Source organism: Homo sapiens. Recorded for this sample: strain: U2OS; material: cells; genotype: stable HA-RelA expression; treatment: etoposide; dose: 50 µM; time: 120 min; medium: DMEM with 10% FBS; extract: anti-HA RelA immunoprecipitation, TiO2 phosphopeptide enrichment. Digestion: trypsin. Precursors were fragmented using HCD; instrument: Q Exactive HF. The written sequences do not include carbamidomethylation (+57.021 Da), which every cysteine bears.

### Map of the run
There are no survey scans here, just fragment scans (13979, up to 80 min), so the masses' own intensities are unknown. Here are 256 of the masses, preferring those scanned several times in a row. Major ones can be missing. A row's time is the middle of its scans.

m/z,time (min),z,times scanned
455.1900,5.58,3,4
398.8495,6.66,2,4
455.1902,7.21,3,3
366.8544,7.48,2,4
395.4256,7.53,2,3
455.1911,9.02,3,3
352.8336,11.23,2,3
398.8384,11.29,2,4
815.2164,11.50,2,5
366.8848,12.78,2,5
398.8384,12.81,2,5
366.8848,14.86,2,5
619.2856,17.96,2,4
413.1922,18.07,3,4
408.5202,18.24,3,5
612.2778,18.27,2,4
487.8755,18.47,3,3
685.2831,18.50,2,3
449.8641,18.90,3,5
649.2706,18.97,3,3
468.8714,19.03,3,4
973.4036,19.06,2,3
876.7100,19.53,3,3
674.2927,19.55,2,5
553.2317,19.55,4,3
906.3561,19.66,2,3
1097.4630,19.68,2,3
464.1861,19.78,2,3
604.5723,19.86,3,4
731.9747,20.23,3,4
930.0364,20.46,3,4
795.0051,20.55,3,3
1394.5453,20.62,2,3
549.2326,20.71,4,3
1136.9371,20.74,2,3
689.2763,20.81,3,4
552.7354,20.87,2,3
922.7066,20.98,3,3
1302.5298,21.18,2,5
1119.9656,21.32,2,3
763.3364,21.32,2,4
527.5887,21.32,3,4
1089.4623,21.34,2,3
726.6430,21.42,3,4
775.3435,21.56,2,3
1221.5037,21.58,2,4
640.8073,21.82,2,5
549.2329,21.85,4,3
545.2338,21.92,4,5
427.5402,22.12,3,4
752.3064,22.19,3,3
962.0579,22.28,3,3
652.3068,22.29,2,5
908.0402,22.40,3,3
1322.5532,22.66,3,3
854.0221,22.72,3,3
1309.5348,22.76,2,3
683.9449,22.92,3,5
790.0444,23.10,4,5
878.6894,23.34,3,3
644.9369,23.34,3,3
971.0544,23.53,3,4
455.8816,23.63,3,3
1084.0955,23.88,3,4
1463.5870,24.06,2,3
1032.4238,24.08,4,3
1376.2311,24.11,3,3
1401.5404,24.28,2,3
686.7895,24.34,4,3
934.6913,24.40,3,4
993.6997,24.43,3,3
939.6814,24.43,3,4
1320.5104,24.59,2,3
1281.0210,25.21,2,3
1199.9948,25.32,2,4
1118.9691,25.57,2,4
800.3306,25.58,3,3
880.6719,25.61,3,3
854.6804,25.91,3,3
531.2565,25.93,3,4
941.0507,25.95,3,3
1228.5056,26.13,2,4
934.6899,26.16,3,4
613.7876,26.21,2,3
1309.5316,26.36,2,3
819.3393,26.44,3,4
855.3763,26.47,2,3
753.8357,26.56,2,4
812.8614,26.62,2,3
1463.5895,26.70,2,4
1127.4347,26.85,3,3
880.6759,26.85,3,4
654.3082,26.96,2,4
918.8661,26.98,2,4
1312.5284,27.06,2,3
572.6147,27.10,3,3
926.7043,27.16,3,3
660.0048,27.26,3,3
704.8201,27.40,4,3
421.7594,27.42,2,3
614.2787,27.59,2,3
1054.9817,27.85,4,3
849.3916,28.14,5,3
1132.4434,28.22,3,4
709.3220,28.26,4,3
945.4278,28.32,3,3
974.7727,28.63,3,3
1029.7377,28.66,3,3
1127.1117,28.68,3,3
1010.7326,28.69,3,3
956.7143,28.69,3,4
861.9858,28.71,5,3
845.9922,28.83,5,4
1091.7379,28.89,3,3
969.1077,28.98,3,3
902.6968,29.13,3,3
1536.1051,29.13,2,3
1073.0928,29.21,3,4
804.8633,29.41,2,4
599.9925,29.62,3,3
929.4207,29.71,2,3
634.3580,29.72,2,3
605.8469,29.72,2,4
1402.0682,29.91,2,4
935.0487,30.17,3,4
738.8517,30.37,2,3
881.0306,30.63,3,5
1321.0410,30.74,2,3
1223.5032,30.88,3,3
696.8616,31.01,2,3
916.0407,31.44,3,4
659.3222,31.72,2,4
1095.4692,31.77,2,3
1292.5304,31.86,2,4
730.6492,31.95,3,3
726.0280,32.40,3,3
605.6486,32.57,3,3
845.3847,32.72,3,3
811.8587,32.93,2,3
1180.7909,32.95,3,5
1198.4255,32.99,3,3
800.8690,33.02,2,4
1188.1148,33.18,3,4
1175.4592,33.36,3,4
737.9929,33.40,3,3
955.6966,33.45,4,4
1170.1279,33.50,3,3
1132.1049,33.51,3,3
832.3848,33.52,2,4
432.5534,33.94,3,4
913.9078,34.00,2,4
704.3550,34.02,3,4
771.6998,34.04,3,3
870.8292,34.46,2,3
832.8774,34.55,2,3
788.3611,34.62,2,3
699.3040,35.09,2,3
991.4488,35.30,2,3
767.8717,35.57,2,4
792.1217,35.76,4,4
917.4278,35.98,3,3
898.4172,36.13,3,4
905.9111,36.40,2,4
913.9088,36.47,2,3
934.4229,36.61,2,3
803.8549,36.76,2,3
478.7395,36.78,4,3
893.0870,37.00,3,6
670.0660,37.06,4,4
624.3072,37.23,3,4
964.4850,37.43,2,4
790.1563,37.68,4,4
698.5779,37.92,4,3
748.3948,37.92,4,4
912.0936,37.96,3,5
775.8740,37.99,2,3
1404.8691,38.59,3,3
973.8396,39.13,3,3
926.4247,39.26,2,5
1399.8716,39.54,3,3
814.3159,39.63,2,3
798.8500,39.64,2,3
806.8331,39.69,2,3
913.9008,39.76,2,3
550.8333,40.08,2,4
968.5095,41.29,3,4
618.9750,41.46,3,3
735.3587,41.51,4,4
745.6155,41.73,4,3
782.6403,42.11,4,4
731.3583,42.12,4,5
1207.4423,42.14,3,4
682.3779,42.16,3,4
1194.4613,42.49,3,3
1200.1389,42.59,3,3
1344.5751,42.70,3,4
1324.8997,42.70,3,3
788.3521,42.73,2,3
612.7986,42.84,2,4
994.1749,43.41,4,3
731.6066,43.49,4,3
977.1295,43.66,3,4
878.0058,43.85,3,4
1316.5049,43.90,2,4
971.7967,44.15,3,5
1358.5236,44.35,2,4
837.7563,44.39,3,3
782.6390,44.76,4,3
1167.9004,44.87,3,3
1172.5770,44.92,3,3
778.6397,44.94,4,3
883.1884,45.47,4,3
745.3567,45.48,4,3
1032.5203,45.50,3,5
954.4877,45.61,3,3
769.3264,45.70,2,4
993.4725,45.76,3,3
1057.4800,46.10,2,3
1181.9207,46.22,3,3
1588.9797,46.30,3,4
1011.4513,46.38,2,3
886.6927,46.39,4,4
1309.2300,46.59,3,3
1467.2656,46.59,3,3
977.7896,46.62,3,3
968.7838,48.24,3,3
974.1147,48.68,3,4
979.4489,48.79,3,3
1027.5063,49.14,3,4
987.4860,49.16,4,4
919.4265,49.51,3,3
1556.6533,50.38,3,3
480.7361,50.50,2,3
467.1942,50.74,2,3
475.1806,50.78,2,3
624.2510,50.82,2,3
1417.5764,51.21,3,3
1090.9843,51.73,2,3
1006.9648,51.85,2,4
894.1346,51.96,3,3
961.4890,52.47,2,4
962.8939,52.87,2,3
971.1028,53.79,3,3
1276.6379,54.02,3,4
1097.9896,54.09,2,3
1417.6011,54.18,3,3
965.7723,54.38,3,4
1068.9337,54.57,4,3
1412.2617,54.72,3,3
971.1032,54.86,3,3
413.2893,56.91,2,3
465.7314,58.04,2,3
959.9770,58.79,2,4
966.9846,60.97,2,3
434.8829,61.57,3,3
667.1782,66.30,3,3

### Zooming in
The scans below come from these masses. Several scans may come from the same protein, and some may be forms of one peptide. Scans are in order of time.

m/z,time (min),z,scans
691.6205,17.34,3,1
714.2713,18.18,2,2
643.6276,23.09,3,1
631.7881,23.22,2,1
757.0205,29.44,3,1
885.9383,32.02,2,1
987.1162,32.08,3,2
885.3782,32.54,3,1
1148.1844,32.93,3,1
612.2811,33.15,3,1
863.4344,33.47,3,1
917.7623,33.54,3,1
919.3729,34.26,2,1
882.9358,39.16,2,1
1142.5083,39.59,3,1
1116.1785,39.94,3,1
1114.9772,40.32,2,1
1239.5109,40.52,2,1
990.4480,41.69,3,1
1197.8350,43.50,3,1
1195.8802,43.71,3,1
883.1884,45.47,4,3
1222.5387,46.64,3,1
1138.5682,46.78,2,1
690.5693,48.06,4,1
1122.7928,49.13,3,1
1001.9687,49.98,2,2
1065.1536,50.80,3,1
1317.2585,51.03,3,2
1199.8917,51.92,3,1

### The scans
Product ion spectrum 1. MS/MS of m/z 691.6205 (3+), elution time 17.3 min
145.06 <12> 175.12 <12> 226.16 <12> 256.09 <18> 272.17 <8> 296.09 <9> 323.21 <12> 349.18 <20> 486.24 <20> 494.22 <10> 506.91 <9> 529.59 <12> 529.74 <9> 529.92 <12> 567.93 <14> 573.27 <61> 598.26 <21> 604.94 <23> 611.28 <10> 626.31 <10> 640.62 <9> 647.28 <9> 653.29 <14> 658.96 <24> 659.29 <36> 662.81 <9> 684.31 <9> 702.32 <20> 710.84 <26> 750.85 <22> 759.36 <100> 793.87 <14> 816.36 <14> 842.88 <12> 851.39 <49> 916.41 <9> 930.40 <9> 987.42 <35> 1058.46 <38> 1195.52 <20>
Explained peaks:
175.12	y1 +R
349.18	y3 +SS
486.24	y4 +H
573.27	y5 +S
702.32	y6 +E
816.36	y7 +N
930.40	y8 +N
987.42	y9 +G
494.22	y9^2
1058.46	y10 +A
529.74	y10^2
1195.52	y11 +H
598.26	y11^2
710.84	y13^2 +PK
759.36	y14^2 +P
145.06	b2 +GS
684.31	y6-H2O
750.85	y14-NH3^2
793.87	y15-H3PO4^2
851.39	y16-H3PO4^2
256.09	b3-H2O
658.96	prec-H3PO4^3
226.16	int(PK)
323.21	int(PPK)
659.29	prec-H3PO4^3 13C
Ranked matches: {"GSEDS[+79.9663]PPKHAGNNESHSSR": 0.99}

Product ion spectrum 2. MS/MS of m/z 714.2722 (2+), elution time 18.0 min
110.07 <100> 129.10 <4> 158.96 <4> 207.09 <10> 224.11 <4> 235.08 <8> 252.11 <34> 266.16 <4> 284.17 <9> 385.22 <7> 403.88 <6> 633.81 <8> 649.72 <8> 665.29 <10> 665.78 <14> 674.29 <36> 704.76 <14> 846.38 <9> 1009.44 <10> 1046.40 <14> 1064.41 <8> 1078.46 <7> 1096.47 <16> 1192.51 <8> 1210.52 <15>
Explained peaks:
284.17	y2 +HK
385.22	y3 +T
846.38	y7
1009.44	y8 +Y
252.11	b2 +HN
129.10	y1-H2O
266.16	y2-H2O
1078.46	y9-H3PO4
1192.51	y10-H3PO4
235.08	b2-NH3
1046.40	b9-H3PO4
224.11	a2
665.29	prec-H3PO4^2
110.07	immonium H
665.78	prec-H3PO4^2 13C
Ranked matches: {"HNS[+79.9663]YTCEATHK": 0.90}

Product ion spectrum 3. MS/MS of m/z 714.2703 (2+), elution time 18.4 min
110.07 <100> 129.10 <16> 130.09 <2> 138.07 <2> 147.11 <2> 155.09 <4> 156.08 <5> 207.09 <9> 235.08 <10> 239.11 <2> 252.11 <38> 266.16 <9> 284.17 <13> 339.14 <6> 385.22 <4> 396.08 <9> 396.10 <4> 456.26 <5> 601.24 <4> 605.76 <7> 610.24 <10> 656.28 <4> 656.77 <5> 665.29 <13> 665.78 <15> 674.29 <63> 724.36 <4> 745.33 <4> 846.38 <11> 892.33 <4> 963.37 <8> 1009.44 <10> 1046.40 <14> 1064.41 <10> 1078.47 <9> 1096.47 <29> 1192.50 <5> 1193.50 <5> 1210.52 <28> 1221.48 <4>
Same precursor as scan 2 and at about the same time. The peaks in common include scan 2's b2, y2, y3, y7 and y8.
Explained peaks:
147.11	y1 +K
284.17	y2 +H
385.22	y3 +T
456.26	y4 +A
745.33	y6 +CE
846.38	y7 +T
1009.44	y8 +Y
252.11	b2 +HN
129.10	y1-H2O
130.09	y1-NH3
266.16	y2-H2O
1078.47	y9-H3PO4
1192.50	y10-H3PO4
235.08	b2-NH3
1046.40	b9-H3PO4
665.29	prec-H3PO4^2
239.11	int(TH)
110.07	immonium H
Ranked matches: {"HNS[+79.9663]YTCEATHK": 0.90}

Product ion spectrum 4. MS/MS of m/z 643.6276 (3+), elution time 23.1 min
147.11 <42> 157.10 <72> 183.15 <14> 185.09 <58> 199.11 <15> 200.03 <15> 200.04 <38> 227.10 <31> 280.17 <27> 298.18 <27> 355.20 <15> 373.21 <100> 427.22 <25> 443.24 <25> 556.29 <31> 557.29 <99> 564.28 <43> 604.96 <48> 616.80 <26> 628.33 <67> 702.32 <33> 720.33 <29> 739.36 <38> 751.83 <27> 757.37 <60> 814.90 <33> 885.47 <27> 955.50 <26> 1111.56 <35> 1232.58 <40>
Explained peaks:
147.11	y1 +K
373.21	y3 +PE
557.29	y5 +PS
628.33	y6 +A
757.37	y7 +E
885.47	y8 +K
443.24	y8^2
1111.56	y10 +PE
556.29	y10^2
751.83	y13^2 +HSS[+79.9663]
185.09	b2 +SP
298.18	b3 +L
427.22	b4 +E
564.28	b5 +H
355.20	y3-H2O
739.36	y7-H2O
280.17	b3-H2O
720.33	b7-H3PO4
157.10	a2
199.11	int(PE-CO)
227.10	int(PE)
Ranked matches: {"SPLEHSS[+79.9663]PEKEAPSPEK": 0.85, "SPLEHS[+79.9663]SPEKEAPSPEK": 0.15}

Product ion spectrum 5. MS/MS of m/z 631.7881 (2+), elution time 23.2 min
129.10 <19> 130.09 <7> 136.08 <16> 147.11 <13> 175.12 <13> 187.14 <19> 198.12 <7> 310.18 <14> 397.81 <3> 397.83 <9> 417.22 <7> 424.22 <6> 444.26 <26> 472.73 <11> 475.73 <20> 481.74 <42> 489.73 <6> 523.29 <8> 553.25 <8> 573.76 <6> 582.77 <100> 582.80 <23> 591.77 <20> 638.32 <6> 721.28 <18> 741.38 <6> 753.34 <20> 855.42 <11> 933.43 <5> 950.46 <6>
Explained peaks:
147.11	y1 +K
310.18	y2 +Y
424.22	y3 +N
523.29	y4 +V
638.32	y5 +D
753.34	y6 +D
129.10	y1-H2O
130.09	y1-NH3
950.46	y8-H3PO4
475.73	y8-H3PO4^2
741.38	b7-H3PO4
855.42	b8-H3PO4
187.14	a2
582.80	prec-H3PO4^2
136.08	immonium Y
Ranked matches: {"TLS[+79.9663]KDDVNYK": 0.95}

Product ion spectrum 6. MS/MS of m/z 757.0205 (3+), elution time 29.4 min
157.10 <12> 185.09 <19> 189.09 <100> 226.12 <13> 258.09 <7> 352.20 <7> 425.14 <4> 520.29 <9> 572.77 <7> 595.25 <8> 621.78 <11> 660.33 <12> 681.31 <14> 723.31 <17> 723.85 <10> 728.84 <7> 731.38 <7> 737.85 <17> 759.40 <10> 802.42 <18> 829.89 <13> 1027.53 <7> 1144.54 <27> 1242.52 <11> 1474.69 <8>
Explained peaks:
1242.52	y10
352.20	b3 +TLH
520.29	b5 +PA
731.38	b7 +PN
802.42	b8 +A
1027.53	b10 +PQ
660.33	y6-H3PO4
759.40	y7-H3PO4
1144.54	y10-H3PO4
572.77	y10-H3PO4^2
Ranked matches: {"TLHPAPNAPQPCQVS[+79.9663]SLSER": 0.30, "TLHPAPNAPQPCQVSS[+79.9663]LSER": 0.30, "TLHPAPNAPQPCQVSSLS[+79.9663]ER": 0.30}

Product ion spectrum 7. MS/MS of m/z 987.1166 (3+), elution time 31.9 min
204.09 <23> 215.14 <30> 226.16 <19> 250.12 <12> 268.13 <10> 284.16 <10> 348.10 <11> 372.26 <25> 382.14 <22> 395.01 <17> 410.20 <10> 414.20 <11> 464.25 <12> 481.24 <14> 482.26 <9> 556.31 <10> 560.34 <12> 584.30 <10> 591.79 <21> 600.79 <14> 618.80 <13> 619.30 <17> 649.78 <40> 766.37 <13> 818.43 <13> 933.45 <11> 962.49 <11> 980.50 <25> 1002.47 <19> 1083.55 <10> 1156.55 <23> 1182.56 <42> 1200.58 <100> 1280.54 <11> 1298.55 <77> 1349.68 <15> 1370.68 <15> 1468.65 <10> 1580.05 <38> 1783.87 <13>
Explained peaks:
372.26	y3 +PKK
560.34	y5 +ST
818.43	y7 +EE
933.45	y8 +D
1298.55	y11 +PTS[+79.9663]
649.78	y11^2
1468.65	y13 +GI
215.14	b2 +TL
382.14	b3 +S[+79.9663]
1002.47	y9-H3PO4
1200.58	y11-H3PO4
1280.54	y11-H2O
600.79	y11-H3PO4^2
1370.68	y13-H3PO4
1783.87	y17-H3PO4
284.16	b3-H3PO4
482.26	b5-H3PO4
980.50	b11-H3PO4
226.16	int(PK)
414.20	int(PTSQ)
584.30	int(PTSQGI)
Ranked matches: {"TLS[+79.9663]PTPASATAPTSQGIPTS[+79.9663]DEESTPKK": 0.80}

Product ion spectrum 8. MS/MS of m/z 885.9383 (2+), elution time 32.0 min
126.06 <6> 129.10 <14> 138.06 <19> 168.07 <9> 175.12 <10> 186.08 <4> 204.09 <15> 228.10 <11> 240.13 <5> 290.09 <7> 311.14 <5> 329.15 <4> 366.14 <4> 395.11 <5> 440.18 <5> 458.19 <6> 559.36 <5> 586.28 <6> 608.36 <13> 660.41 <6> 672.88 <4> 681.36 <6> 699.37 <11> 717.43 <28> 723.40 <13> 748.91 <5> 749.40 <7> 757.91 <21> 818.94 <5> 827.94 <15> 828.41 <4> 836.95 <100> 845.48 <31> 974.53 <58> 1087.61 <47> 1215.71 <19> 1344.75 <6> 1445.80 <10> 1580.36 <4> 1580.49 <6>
Explained peaks:
175.12	y1 +R
559.36	y5
660.41	y6 +T
717.43	y7 +G
845.48	y8 +Q
974.53	y9 +E
1087.61	y10 +L
1215.71	y11 +K
608.36	y11^2
1344.75	y12 +E
672.88	y12^2
1445.80	y13 +T
723.40	y13^2
757.91	y14-H3PO4^2
228.10	b3-H3PO4
329.15	b4-H3PO4
458.19	b5-H3PO4
586.28	b6-H3PO4
699.37	b7-H3PO4
828.41	b8-H3PO4
836.95	prec-H3PO4^2
Ranked matches: {"SAS[+79.9663]TEKLEQGTSALIR": 0.95}

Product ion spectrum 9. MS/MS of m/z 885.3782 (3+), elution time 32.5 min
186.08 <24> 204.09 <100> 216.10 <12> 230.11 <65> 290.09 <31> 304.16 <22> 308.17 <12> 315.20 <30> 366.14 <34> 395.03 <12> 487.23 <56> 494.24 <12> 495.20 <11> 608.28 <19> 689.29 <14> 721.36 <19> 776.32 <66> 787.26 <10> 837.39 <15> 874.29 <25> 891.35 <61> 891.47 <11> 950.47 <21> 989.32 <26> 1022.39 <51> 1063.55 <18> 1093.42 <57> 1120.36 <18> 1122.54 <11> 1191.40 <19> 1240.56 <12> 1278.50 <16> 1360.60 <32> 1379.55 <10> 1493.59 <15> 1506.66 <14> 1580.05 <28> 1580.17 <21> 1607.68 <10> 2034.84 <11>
Explained peaks:
304.16	y2 +ER
787.26	y6
874.29	y7 +S
989.32	y8 +D
1120.36	y9 +M
1191.40	y10 +A
230.11	b3 +TAG
837.39	b9
950.47	b10 +L
1063.55	b11 +I
487.23	y4-H3PO4
689.29	y6-H3PO4
776.32	y7-H3PO4
891.35	y8-H3PO4
1022.39	y9-H3PO4
1093.42	y10-H3PO4
1278.50	y12-H3PO4
1379.55	y13-H3PO4
1493.59	y14-H3PO4
216.10	int(NT)
308.17	int(GHL)
Ranked matches: {"TAGINADGHLINTGQAMDSSDNS[+79.9663]ER": 0.99}

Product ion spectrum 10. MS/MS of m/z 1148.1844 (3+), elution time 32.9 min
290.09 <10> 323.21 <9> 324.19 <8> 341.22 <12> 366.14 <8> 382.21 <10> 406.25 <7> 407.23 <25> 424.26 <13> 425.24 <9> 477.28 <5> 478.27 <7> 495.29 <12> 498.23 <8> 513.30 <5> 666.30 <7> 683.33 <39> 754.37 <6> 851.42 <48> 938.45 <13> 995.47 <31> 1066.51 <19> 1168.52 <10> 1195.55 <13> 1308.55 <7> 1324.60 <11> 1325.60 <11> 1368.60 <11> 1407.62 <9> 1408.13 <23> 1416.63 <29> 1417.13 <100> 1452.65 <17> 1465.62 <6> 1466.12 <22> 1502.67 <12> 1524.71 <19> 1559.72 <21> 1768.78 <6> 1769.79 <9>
Explained peaks:
683.33	y6
754.37	y7 +A
851.42	y8 +P
938.45	y9 +S
995.47	y10 +G
1066.51	y11 +A
1195.55	y12 +E
1324.60	y13 +E
1524.71	y15 +SL
1768.78	y17 +ED
1465.62	y28^2
341.22	b3 +QVL
513.30	b5 +TA
1559.72	b15
666.30	y6-NH3
1168.52	y22-NH3^2
1416.63	y28-H3PO4^2
1502.67	y30-H3PO4^2
323.21	b3-H2O
324.19	b3-NH3
424.26	b4-H2O
425.24	b4-NH3
495.29	b5-H2O
1325.60	y13 13C
1769.79	y17 13C
Ranked matches: {"QVLTAPGS[+79.9663]AGQPRSEDEDSLEEAGSPAPGPCPR": 0.55, "QVLTAPGSAGQPRS[+79.9663]EDEDSLEEAGSPAPGPCPR": 0.35}

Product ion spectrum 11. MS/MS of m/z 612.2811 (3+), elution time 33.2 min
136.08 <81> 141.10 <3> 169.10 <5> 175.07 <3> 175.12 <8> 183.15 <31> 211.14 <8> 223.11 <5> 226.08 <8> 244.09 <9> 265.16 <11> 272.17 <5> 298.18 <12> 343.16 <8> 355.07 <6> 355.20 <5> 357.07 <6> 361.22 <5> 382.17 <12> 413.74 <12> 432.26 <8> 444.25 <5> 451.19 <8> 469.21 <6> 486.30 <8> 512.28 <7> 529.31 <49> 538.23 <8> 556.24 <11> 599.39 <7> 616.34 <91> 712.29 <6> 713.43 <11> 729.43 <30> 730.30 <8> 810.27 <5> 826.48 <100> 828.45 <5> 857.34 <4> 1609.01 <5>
Explained peaks:
175.12	y1 +R
361.22	y3 +VS
432.26	y4 +A
529.31	y5 +P
265.16	y5^2
616.34	y6 +S
729.43	y7 +I
826.48	y8 +P
413.74	y8^2
175.07	b2 +SS
512.28	y5-NH3
244.09	b3-H3PO4
343.16	b4-H3PO4
141.10	int(PA-CO)
169.10	int(PA)
183.15	int(PI-CO)
211.14	int(PI)
298.18	int(PIS)
355.20	int(SPAV)
136.08	immonium Y
Ranked matches: {"SSS[+79.9663]VGSSSSYPISPAVSR": 0.20, "SSSVGSS[+79.9663]SSYPISPAVSR": 0.15, "SSSVGSSS[+79.9663]SYPISPAVSR": 0.15, "SSSVGS[+79.9663]SSSYPISPAVSR": 0.15}

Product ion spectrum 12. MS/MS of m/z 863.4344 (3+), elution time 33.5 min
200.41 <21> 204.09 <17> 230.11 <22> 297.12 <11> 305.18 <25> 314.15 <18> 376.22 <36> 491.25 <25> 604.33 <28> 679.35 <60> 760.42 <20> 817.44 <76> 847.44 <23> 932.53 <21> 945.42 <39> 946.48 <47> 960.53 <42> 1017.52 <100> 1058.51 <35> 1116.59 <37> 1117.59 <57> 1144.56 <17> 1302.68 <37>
Explained peaks:
305.18	y3 +SAK
376.22	y4 +A
491.25	y5 +D
604.33	y6 +L
760.42	y8 +GV
817.44	y9 +G
946.48	y10 +E
1017.52	y11 +A
1116.59	y12 +V
945.42	b9
1058.51	b10 +I
679.35	b7-H3PO4
847.44	b9-H3PO4
960.53	b10-H3PO4
230.11	int(TQ)
314.15	int(QGQ)
Ranked matches: {"S[+79.9663]PRPTSAPAITQGQVAEGGVLDASAK": 0.40, "SPRPTS[+79.9663]APAITQGQVAEGGVLDASAK": 0.35, "SPRPT[+79.9663]SAPAITQGQVAEGGVLDASAK": 0.10}

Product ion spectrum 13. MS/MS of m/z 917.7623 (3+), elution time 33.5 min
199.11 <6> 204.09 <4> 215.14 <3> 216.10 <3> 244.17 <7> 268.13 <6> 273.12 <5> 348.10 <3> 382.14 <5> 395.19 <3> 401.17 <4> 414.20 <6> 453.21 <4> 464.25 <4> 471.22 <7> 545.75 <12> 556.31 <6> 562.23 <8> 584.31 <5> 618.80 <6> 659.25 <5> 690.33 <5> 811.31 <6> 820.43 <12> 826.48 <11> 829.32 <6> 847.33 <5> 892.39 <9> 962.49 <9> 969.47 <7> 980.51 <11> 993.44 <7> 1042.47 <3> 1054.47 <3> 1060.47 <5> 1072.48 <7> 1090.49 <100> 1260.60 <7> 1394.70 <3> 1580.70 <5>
Explained peaks:
244.17	y2 +PK
690.33	y6
892.39	y8 +SD
993.44	y9 +T
1090.49	y10 +P
545.75	y10^2
1260.60	y12 +GI
215.14	b2 +TL
382.14	b3 +S[+79.9663]
1072.48	y10-H2O
562.23	b5-H2O
980.51	b11-H3PO4
1060.47	b11-H2O
199.11	int(PT)
216.10	int(SQ)
273.12	int(SQG)
401.17	int(PTSD)
414.20	int(PTSQ)
471.22	int(PTSQG)
584.31	int(PTSQGI)
659.25	int(PTSDEE)
Ranked matches: {"TLS[+79.9663]PTPASATAPTSQGIPTSDEESTPK": 0.85}

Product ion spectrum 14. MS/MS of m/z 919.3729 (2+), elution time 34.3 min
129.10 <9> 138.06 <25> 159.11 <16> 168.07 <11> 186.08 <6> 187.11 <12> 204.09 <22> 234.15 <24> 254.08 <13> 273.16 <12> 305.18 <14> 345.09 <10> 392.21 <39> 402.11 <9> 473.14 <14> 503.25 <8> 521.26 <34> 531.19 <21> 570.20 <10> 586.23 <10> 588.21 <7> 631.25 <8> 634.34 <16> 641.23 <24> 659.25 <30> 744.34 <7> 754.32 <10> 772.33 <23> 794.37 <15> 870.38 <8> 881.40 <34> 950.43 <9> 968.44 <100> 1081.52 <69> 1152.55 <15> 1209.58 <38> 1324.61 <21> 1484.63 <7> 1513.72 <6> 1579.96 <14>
Explained peaks:
234.15	y2 +SK
305.18	y3 +A
392.21	y4 +S
521.26	y5 +E
634.34	y6 +I
794.37	y7 +C
881.40	y8 +S
968.44	y9 +S
1081.52	y10 +L
1152.55	y11 +A
1209.58	y12 +G
1324.61	y13 +D
1484.63	y14 +C
187.11	b2 +SV
129.10	y1-H2O
503.25	y5-H2O
950.43	y9-H2O
531.19	b5-H3PO4
588.21	b6-H3PO4
659.25	b7-H3PO4
772.33	b8-H3PO4
159.11	a2
870.38	prec-H3PO4^2
Ranked matches: {"SVS[+79.9663]CDGALSSCIESASK": 0.95}

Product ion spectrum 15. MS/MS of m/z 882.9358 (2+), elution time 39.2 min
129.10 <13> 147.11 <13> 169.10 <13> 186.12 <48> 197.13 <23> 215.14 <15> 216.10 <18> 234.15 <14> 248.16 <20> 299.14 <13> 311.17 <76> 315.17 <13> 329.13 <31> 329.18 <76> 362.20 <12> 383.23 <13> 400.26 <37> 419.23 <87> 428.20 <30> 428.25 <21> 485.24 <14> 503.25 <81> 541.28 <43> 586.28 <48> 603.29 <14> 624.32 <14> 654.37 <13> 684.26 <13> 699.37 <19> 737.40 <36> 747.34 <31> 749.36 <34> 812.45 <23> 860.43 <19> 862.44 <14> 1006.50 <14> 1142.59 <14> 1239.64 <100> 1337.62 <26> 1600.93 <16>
Explained peaks:
147.11	y1 +K
234.15	y2 +S
503.25	y5 +PGD
684.26	y6 +T[+79.9663]
1337.62	y12
215.14	b2 +LT
329.18	b3 +N
428.25	b4 +V
129.10	y1-H2O
485.24	y5-H2O
586.28	y6-H3PO4
699.37	y7-H3PO4
812.45	y8-H3PO4
1142.59	y11-H3PO4
1239.64	y12-H3PO4
197.13	b2-H2O
311.17	b3-H2O
400.26	a4
169.10	int(PA)
216.10	int(TN)
315.17	int(TNV)
329.13	int(PAC)
428.20	int(VPAC)
541.28	int(PACVL)
654.37	int(PACVLI)
Ranked matches: {"LTNVPACVLIT[+79.9663]PGDSK": 0.99}

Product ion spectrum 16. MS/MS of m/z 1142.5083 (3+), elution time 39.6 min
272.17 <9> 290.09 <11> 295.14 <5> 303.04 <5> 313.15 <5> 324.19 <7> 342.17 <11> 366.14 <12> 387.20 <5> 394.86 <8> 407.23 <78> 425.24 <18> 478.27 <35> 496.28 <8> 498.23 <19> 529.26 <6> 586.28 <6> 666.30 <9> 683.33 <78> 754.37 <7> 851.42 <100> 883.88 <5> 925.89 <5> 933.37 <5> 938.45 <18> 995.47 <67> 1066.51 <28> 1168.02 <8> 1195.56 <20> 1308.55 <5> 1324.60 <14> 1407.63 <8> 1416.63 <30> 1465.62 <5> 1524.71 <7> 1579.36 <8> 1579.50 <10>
Explained peaks:
272.17	y2 +PR
529.26	y4 +PC
586.28	y5 +G
683.33	y6 +P
342.17	y6^2
754.37	y7 +A
851.42	y8 +P
938.45	y9 +S
995.47	y10 +G
1066.51	y11 +A
1195.56	y12 +E
1324.60	y13 +E
1524.71	y15 +SL
1465.62	y28^2
324.19	b3 +[-17.0265]-QVL
425.24	b4 +T
496.28	b5 +A
666.30	y6-NH3
1168.02	y22-H3PO4^2
1416.63	y28-H3PO4^2
407.23	b4-H2O
478.27	b5-H2O
313.15	int(APGS)
498.23	int(PGSAGQ)
Ranked matches: {"[-17.0265]-QVLTAPGSAGQPRS[+79.9663]EDEDSLEEAGSPAPGPCPR": 0.55, "[-17.0265]-QVLTAPGSAGQPRSEDEDS[+79.9663]LEEAGSPAPGPCPR": 0.25, "[-17.0265]-QVLTAPGS[+79.9663]AGQPRSEDEDSLEEAGSPAPGPCPR": 0.15}

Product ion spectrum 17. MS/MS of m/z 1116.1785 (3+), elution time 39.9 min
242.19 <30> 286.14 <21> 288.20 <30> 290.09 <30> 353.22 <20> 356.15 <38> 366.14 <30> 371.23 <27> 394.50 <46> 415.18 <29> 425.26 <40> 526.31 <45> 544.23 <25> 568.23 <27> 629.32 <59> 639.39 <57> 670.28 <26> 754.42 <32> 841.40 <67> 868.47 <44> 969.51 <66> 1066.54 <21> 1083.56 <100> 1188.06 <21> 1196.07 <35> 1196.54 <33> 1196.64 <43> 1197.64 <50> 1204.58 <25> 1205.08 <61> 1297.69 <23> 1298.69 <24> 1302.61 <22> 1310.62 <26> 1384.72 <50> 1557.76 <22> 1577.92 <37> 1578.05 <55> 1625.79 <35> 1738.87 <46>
Explained peaks:
288.20	y2 +LR
425.26	y3 +H
526.31	y4 +T
639.39	y5 +L
754.42	y6 +D
868.47	y7 +N
969.51	y8 +T
1083.56	y9 +N
1196.64	y10 +L
1297.69	y11 +T
1384.72	y12 +S
242.19	b2 +IK
371.23	b3 +E
629.32	b5 +EE
841.40	b7 +PD
1196.54	b10 +PEE
1066.54	y9-NH3
1625.79	y15-H3PO4
1738.87	y16-H3PO4
1204.58	y21-H3PO4^2
1310.62	y23-H3PO4^2
353.22	b3-H2O
356.15	int(EEP)
568.23	int(PDPEE)
670.28	int(PEEWQ)
1197.64	y10 13C
1205.08	y21-H3PO4^2 13C
1298.69	y11 13C
Ranked matches: {"IKEEEPDPEEWQLS[+79.9663]GDSTLNTNDLTHLR": 0.90, "IKEEEPDPEEWQLSGDS[+79.9663]TLNTNDLTHLR": 0.10}

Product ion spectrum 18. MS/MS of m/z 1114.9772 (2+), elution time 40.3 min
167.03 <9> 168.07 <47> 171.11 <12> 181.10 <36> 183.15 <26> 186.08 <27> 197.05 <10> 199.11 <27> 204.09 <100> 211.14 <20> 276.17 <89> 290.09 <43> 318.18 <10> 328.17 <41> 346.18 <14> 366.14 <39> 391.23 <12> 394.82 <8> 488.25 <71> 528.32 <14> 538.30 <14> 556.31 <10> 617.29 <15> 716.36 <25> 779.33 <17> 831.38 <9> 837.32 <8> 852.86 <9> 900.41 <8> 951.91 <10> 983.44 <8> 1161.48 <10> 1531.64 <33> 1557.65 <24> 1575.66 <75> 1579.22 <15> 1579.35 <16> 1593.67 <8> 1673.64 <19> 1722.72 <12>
Explained peaks:
276.17	y2 +TR
488.25	y4 +PD
617.29	y5 +E
716.36	y6 +V
831.38	y7 +D
1673.64	y14
837.32	y14^2
211.14	b2 +PL
556.31	b5 +PTF
900.41	y8-H3PO4
1161.48	y10-H3PO4
1575.66	y14-H3PO4
1722.72	y15-H3PO4
391.23	b4-H2O
538.30	b5-H2O
183.15	a2
528.32	a5
171.11	int(PT-CO)
181.10	int(PT-H2O)
199.11	int(PT)
328.17	int(PTF-H2O)
346.18	int(PTF)
Ranked matches: {"PLPTFPTSECTS[+79.9663]DVEPDTR": 0.85, "PLPTFPTSECT[+79.9663]SDVEPDTR": 0.10}

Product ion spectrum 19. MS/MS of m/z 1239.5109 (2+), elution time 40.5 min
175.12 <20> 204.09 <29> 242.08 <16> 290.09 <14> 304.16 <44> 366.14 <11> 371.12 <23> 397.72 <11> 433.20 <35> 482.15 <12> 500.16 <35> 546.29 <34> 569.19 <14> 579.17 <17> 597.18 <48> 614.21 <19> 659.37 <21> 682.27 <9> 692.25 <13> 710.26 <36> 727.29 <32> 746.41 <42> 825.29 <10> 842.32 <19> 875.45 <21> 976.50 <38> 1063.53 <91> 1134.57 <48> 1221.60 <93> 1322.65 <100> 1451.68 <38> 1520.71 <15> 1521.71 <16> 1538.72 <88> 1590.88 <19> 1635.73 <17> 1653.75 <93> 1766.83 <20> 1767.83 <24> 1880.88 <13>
Explained peaks:
175.12	y1 +R
304.16	y2 +E
433.20	y3 +E
546.29	y4 +L
659.37	y5 +L
746.41	y6 +S
875.45	y7 +E
976.50	y8 +T
1063.53	y9 +S
1134.57	y10 +A
1221.60	y11 +S
1322.65	y12 +T
1451.68	y13 +E
1538.72	y14 +S
1653.75	y15 +D
1766.83	y16 +L
1880.88	y17 +N
1520.71	y14-H2O
1521.71	y14-NH3
1635.73	y15-H2O
242.08	b3-H3PO4
371.12	b4-H3PO4
500.16	b5-H3PO4
614.21	b6-H3PO4
727.29	b7-H3PO4
842.32	b8-H3PO4
1767.83	y16 13C
Ranked matches: {"GS[+79.9663]DEENLDSETSASTESLLEER": 0.99}

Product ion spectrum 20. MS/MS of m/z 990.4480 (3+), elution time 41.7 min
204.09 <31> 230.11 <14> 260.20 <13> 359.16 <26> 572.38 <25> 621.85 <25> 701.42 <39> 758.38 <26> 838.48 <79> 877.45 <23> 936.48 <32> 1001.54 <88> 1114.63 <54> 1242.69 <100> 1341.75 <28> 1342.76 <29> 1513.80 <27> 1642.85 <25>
Explained peaks:
260.20	y2 +LK
572.38	y5 +QLA
701.42	y6 +E
838.48	y7 +H
1001.54	y8 +Y
1114.63	y9 +L
1242.69	y11 +GA
621.85	y11^2
1341.75	y12 +V
1513.80	y14 +GD
1642.85	y15 +E
936.48	y17^2 +TQ
359.16	b4
877.45	y16-NH3^2
230.11	int(QT)
1342.76	y12 13C
Ranked matches: {"SVGDES[+79.9663]WEQTQEGDVGALYHEQLALK": 0.85}

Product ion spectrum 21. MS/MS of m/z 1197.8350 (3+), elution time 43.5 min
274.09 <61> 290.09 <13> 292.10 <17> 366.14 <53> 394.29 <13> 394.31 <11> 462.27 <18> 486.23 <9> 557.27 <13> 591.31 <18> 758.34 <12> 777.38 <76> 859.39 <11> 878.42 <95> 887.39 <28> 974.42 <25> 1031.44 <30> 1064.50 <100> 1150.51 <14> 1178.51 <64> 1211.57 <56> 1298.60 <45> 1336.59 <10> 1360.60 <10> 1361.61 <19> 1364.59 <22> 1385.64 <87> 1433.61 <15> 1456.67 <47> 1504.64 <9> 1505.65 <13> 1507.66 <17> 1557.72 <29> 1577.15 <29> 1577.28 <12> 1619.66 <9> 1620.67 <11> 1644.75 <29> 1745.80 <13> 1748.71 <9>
Explained peaks:
462.27	y4
591.31	y5 +E
777.38	y7 +GE
878.42	y8 +T
1064.50	y9 +W
1211.57	y10 +F
1298.60	y11 +S
1385.64	y12 +S
1456.67	y13 +A
1557.72	y14 +T
1644.75	y15 +S
1745.80	y16 +T
486.23	b4
557.27	b5 +A
758.34	b7 +SN
887.39	b8 +E
974.42	b9 +S
1031.44	b10 +G
1178.51	b11 +F
1364.59	b12 +W
1433.61	b13-H3PO4
1504.64	b14-H3PO4
1619.66	b15-H3PO4
1748.71	b16-H3PO4
859.39	a8
1150.51	a11
1336.59	a12
1505.65	b14-H3PO4 13C
1620.67	b15-H3PO4 13C
Ranked matches: {"AREEASNESGFWS[+79.9663]ADETSTASSFWTGEETSVR": 0.98}

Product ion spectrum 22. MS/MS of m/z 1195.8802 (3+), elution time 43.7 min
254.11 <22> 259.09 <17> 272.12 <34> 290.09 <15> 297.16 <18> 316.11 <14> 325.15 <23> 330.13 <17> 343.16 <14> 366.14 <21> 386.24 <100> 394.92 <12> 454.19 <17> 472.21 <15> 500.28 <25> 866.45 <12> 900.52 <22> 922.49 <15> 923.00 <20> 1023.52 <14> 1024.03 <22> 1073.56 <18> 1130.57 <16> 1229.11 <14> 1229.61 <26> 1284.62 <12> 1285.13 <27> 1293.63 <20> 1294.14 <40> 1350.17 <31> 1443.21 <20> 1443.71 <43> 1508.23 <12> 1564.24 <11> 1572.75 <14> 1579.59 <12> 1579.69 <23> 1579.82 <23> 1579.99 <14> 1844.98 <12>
Explained peaks:
386.24	y4
500.28	y5 +N
900.52	y9
922.49	y17^2
1023.52	y19^2 +SD
1130.57	y21^2 +DV
272.12	b3 +EAA
343.16	b4 +A
472.21	b5 +E
1229.11	y23-H3PO4^2
1293.63	y24-H3PO4^2
1350.17	y25-H3PO4^2
1443.21	y27-H3PO4^2
254.11	b3-H2O
325.15	b4-H2O
454.19	b5-H2O
259.09	int(EE)
316.11	int(EEG)
330.13	int(AEE)
923.00	y17^2 13C
1024.03	y19^2 13C
1229.61	y23-H3PO4^2 13C
1294.14	y24-H3PO4^2 13C
1443.71	y27-H3PO4^2 13C
Ranked matches: {"EAAAEEGELES[+79.9663]QDVSDLTTVEREDSSLLNPAAK as its M+2 isotope": 0.80, "EAAAEEGELES[+79.9663]Q[+0.9840]DVSDLTTVEREDSSLLNPAAK as its M+1 isotope": 0.05}

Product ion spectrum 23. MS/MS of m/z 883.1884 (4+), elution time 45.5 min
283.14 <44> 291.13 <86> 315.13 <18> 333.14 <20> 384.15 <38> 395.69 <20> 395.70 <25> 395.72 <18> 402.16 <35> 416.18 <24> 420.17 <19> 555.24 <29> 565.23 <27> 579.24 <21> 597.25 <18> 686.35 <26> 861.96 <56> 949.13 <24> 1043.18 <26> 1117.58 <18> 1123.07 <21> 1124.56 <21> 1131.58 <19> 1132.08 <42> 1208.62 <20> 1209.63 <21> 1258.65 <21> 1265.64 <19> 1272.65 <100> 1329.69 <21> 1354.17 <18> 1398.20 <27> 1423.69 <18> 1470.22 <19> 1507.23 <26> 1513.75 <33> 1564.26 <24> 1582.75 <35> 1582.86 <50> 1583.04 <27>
Explained peaks: no ion series assigned
Ranked matches: unknown

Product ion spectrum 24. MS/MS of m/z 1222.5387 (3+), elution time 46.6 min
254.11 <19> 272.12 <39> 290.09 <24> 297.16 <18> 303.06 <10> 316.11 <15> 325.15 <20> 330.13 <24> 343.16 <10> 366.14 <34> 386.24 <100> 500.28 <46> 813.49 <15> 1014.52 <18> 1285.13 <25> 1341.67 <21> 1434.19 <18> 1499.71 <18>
Explained peaks:
386.24	y4
500.28	y5 +N
813.49	y8 +SLL
272.12	b3 +EAA
343.16	b4 +A
1014.52	y19-H3PO4^2
254.11	b3-H2O
325.15	b4-H2O
316.11	int(EEG)
330.13	int(AEE)
Ranked matches: {"EAAAEEGELES[+79.9663]QDVS[+79.9663]DLTTVEREDSSLLNPAAK as its M+2 isotope": 0.20, "EAAAEEGELES[+79.9663]QDVSDLTTVEREDS[+79.9663]SLLNPAAK as its M+2 isotope": 0.10, "EAAAEEGELES[+79.9663]QDVSDLT[+79.9663]TVEREDSSLLNPAAK as its M+2 isotope": 0.10, "EAAAEEGELES[+79.9663]QDVSDLTT[+79.9663]VEREDSSLLNPAAK as its M+2 isotope": 0.10}

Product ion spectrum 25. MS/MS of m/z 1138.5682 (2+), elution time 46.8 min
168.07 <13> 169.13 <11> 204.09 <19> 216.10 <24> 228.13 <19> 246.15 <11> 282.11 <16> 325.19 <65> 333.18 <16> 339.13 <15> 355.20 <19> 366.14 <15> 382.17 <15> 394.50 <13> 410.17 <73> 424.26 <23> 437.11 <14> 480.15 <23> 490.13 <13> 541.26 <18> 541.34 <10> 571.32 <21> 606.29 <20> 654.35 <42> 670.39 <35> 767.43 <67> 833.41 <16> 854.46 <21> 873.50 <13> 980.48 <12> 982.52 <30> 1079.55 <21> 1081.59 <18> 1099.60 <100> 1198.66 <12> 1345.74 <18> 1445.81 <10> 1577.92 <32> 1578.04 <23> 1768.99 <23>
Explained peaks:
246.15	y2 +QV
333.18	y3 +S
873.50	y8
1099.60	y10 +PE
1198.66	y11 +V
1345.74	y12 +F
1768.99	y16
437.11	b4
228.13	y2-H2O
541.34	y5-H2O
1081.59	y10-H2O
282.11	b3-H3PO4
339.13	b4-H3PO4
410.17	b5-H3PO4
490.13	b5-H2O
606.29	b7-H3PO4
833.41	b9-H3PO4
980.48	b10-H3PO4
1079.55	b11-H3PO4
216.10	int(SQ)
325.19	int(PVQ)
355.20	int(PEK)
424.26	int(PVQV)
541.26	int(PEKGE)
571.32	int(PVQVF)
654.35	int(PEKGEI)
670.39	int(PVQVFV)
Ranked matches: {"S[+79.9663]PDGAPVQVFVPEKGEIISQV": 0.99}

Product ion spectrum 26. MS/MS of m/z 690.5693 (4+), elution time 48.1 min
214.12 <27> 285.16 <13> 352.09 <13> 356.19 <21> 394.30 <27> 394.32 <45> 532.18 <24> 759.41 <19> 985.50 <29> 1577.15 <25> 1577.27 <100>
Explained peaks:
214.12	b3 +AAA
285.16	b4 +A
356.19	b5 +A
985.50	b12
759.41	y7-H3PO4
352.09	int(PSS[+79.9663])
Ranked matches: {"AAAAAAAATMALAAPSS[+79.9663]PTPES[+79.9663]PTMLTK": 0.15, "AAAAAAAAT[+79.9663]MALAAPSSPTPES[+79.9663]PTMLTK": 0.10, "AAAAAAAATMALAAPSSPT[+79.9663]PES[+79.9663]PTMLTK": 0.05, "AAAAAAAATMALAAPS[+79.9663]SPTPES[+79.9663]PTMLTK": 0.05}

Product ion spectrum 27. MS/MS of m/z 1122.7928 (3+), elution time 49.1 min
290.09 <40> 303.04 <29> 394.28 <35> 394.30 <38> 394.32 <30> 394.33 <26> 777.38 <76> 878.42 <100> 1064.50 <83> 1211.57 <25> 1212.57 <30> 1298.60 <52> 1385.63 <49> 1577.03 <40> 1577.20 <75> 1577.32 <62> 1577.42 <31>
Explained peaks:
777.38	y7
878.42	y8 +T
1064.50	y9 +W
1211.57	y10 +F
1298.60	y11 +S
1385.63	y12 +S
1212.57	y10 13C
Ranked matches: {"EEAS[+79.9663]NESGFWSADETSTASSFWTGEETSVR as its M+2 isotope": 0.20, "EEASNES[+79.9663]GFWSADETSTASSFWTGEETSVR as its M+2 isotope": 0.15, "EEASNESGFWSADETS[+79.9663]TASSFWTGEETSVR as its M+2 isotope": 0.10, "EEASNESGFWS[+79.9663]ADETSTASSFWTGEETSVR as its M+2 isotope": 0.10}

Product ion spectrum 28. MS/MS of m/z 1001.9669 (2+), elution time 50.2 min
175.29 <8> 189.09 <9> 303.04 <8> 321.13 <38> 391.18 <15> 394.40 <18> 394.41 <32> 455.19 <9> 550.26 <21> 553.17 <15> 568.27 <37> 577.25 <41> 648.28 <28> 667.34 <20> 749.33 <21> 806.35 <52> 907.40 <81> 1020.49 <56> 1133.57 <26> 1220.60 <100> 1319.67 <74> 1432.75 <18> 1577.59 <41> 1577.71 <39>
Explained peaks:
391.18	y3 +DEK
577.25	y5 +GE
648.28	y6 +A
749.33	y7 +T
806.35	y8 +G
907.40	y9 +T
1020.49	y10 +L
1133.57	y11 +L
1220.60	y12 +S
1319.67	y13 +V
1432.75	y14 +I
189.09	b2 +ST
553.17	b5-H2O
Ranked matches: {"STS[+79.9663]QSIVSLLTGTAGEDEK": 0.80, "STSQS[+79.9663]IVSLLTGTAGEDEK": 0.10, "S[+79.9663]TSQSIVSLLTGTAGEDEK": 0.05}

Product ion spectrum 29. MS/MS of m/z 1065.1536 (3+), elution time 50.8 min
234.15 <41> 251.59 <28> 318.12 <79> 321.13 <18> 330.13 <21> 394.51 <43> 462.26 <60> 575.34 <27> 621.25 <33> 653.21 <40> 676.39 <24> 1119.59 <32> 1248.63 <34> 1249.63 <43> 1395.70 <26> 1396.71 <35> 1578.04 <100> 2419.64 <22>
Explained peaks:
234.15	y2 +SK
462.26	y4 +VE
575.34	y5 +I
676.39	y6 +T
1119.59	y10
1248.63	y11 +E
1395.70	y12 +F
1249.63	y11 13C
1396.71	y12 13C
Ranked matches: {"LTEPSYLEDS[+79.9663]PEENLFETNDLTIVESK as its M+1 isotope": 0.45, "LTEPSY[+79.9663]LEDSPEENLFETNDLTIVESK as its M+1 isotope": 0.20, "LTEPS[+79.9663]YLEDSPEENLFETNDLTIVESK as its M+1 isotope": 0.15, "LT[+79.9663]EPSYLEDSPEENLFETNDLTIVESK as its M+1 isotope": 0.05}

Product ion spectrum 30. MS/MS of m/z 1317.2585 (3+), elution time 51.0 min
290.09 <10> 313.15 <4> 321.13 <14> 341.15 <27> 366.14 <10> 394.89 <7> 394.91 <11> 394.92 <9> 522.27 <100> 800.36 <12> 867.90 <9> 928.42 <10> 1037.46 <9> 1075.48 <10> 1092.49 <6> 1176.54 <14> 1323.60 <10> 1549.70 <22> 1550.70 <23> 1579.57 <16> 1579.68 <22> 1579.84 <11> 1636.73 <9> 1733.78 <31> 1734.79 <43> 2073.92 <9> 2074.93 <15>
Explained peaks:
522.27	y4
800.36	y6 +YD
928.42	y7 +Q
1075.48	y8 +F
1176.54	y9 +T
1323.60	y10 +F
1549.70	y12 +PE
1636.73	y13 +S
1733.78	y14 +P
2073.92	y17 +PDQ
1037.46	y17^2
1092.49	y18-H2O^2
313.15	int(QPS)
341.15	int(QPD)
1550.70	y12 13C
1734.79	y14 13C
2074.93	y17 13C
Ranked matches: {"NLELS[+79.9663]PEGEEQESLLQPDQPSPEFTFQYDPSYR": 0.80, "NLELSPEGEEQES[+79.9663]LLQPDQPSPEFTFQYDPSYR": 0.10}

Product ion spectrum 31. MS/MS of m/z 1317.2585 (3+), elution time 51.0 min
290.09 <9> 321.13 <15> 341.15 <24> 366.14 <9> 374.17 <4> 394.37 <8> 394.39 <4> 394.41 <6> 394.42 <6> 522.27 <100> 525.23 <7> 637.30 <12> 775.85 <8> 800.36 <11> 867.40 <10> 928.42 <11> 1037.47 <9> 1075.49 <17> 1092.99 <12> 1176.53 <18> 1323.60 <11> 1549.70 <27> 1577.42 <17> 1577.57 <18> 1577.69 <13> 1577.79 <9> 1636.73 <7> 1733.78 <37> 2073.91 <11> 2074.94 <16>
Explained peaks:
522.27	y4
637.30	y5 +D
800.36	y6 +Y
928.42	y7 +Q
1075.49	y8 +F
1176.53	y9 +T
1323.60	y10 +F
1549.70	y12 +PE
1636.73	y13 +S
1733.78	y14 +P
867.40	y14^2
2073.91	y17 +PDQ
1037.47	y17^2
1092.99	y18-NH3^2
341.15	int(QPD)
374.17	int(PEF)
525.23	int(EFTF)
Ranked matches: {"NLELS[+79.9663]PEGEEQESLLQPDQPSPEFTFQYDPSYR": 0.80, "NLELSPEGEEQES[+79.9663]LLQPDQPSPEFTFQYDPSYR": 0.10}

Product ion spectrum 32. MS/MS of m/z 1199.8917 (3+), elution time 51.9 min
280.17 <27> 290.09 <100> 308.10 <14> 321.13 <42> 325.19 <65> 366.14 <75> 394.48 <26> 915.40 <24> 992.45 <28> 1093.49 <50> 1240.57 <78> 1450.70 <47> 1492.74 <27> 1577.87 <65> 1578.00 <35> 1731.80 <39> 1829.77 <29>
Explained peaks:
992.45	y8
1093.49	y9 +T
1240.57	y10 +F
1450.70	y12 +PI
1829.77	y15 +PDS[+79.9663]
915.40	y15^2
1731.80	y15-H3PO4
325.19	int(PQV)
Ranked matches: {"GSLLSWSSAPCPSLPQVPDS[+79.9663]PIFTNSLCNQEK as its M+1 isotope": 0.60}

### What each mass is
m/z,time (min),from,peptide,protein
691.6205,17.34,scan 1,GSEDS[+79.9663]PPKHAGNNESHSSR,PTDSS1
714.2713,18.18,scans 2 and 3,HNS[+79.9663]YTCEATHK,-
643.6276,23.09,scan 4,SPLEHSS[+79.9663]PEKEAPSPEK (site uncertain),MYO9B
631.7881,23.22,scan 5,TLS[+79.9663]KDDVNYK,PTDSS1
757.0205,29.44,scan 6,TLHPAPNAPQPCQVS[+79.9663]SLSER (site uncertain),PLCD3
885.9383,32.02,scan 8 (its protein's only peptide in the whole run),SAS[+79.9663]TEKLEQGTSALIR,MAP7D3 (rests on one peptide)
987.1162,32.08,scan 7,TLS[+79.9663]PTPASATAPTSQGIPTS[+79.9663]DEESTPKK (uncertain),"INCENP, if the peptide is right"
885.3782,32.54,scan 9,TAGINADGHLINTGQAMDSSDNS[+79.9663]ER,SP3
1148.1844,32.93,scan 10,QVLTAPGS[+79.9663]AGQPRSEDEDSLEEAGSPAPGPCPR (site uncertain),KLHDC4
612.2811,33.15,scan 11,SSS[+79.9663]VGSSSSYPISPAVSR (only a guess),"PLEC, if the peptide is right"
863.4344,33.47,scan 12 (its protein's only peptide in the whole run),S[+79.9663]PRPTSAPAITQGQVAEGGVLDASAK (site uncertain),EPB41 (rests on one peptide)
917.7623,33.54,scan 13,TLS[+79.9663]PTPASATAPTSQGIPTSDEESTPK,INCENP
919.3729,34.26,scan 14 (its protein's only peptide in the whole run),SVS[+79.9663]CDGALSSCIESASK,ARHGAP11A (rests on one peptide)
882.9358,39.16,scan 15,LTNVPACVLIT[+79.9663]PGDSK,PRR11
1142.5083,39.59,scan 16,[-17.0265]-QVLTAPGSAGQPRS[+79.9663]EDEDSLEEAGSPAPGPCPR (site uncertain),KLHDC4
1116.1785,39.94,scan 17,IKEEEPDPEEWQLS[+79.9663]GDSTLNTNDLTHLR (site uncertain),SP3
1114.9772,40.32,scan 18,PLPTFPTSECTS[+79.9663]DVEPDTR (site uncertain),DDX54
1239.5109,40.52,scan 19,GS[+79.9663]DEENLDSETSASTESLLEER,MYO9B
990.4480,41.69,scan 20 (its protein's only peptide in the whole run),SVGDES[+79.9663]WEQTQEGDVGALYHEQLALK,UTP20 (rests on one peptide)
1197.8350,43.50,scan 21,AREEASNESGFWS[+79.9663]ADETSTASSFWTGEETSVR,GPRASP2
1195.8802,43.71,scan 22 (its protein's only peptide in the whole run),EAAAEEGELES[+79.9663]QDVSDLTTVEREDSSLLNPAAK as its M+2 isotope (uncertain),TAF11 (rests on one peptide)
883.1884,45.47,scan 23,unlabelled,-
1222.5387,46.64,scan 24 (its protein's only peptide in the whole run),EAAAEEGELES[+79.9663]QDVS[+79.9663]DLTTVEREDSSLLNPAAK as its M+2 isotope (only a guess),"TAF11, if the peptide is right (rests on one peptide)"
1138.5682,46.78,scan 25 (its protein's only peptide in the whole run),S[+79.9663]PDGAPVQVFVPEKGEIISQV,INAVA (rests on one peptide)
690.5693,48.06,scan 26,AAAAAAAATMALAAPSS[+79.9663]PTPES[+79.9663]PTMLTK (only a guess),"INCENP, if the peptide is right"
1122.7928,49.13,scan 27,EEAS[+79.9663]NESGFWSADETSTASSFWTGEETSVR as its M+2 isotope (only a guess),"GPRASP2, if the peptide is right"
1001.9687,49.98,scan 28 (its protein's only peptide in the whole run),STS[+79.9663]QSIVSLLTGTAGEDEK (site uncertain),USP43 (rests on one peptide)
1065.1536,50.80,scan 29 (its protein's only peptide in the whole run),LTEPSYLEDS[+79.9663]PEENLFETNDLTIVESK as its M+1 isotope (site uncertain),ARHGAP11A (rests on one peptide)
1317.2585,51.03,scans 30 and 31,NLELS[+79.9663]PEGEEQESLLQPDQPSPEFTFQYDPSYR (site uncertain),GPRASP2
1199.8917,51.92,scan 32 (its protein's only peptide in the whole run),GSLLSWSSAPCPSLPQVPDS[+79.9663]PIFTNSLCNQEK as its M+1 isotope (uncertain),"USP43, if the peptide is right (rests on one peptide)"

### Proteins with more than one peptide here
- Scans 1 and 5: 2 peptides of Phosphatidylserine synthase 1 (PTDSS1, P48651). These scans cover residues 9-18 and 438-456 of its 473 residues.
- Scans 4 and 19: 2 peptides of Unconventional myosin-IXb (MYO9B, Q13459). These scans cover residues 1109-1125 and 1991-2012 of its 2157 residues.
- Scans 9 and 17: 2 peptides of Transcription factor Sp3 (SP3, Q02447). These scans cover residues 287-311 and 550-577 of its 781 residues.
- Scans 14 and 29: 2 peptides of Rho GTPase-activating protein 11A (ARHGAP11A, Q6P4F7). These scans cover residues 629-655 and 873-889 of its 1023 residues.
- Scans 21, 30 and 31: 2 peptides of G-protein coupled receptor-associated sorting protein 2 (GPRASP2, Q96D09). These scans cover residues 214-245 and 530-562 of its 838 residues. Scan 27 may belong here too.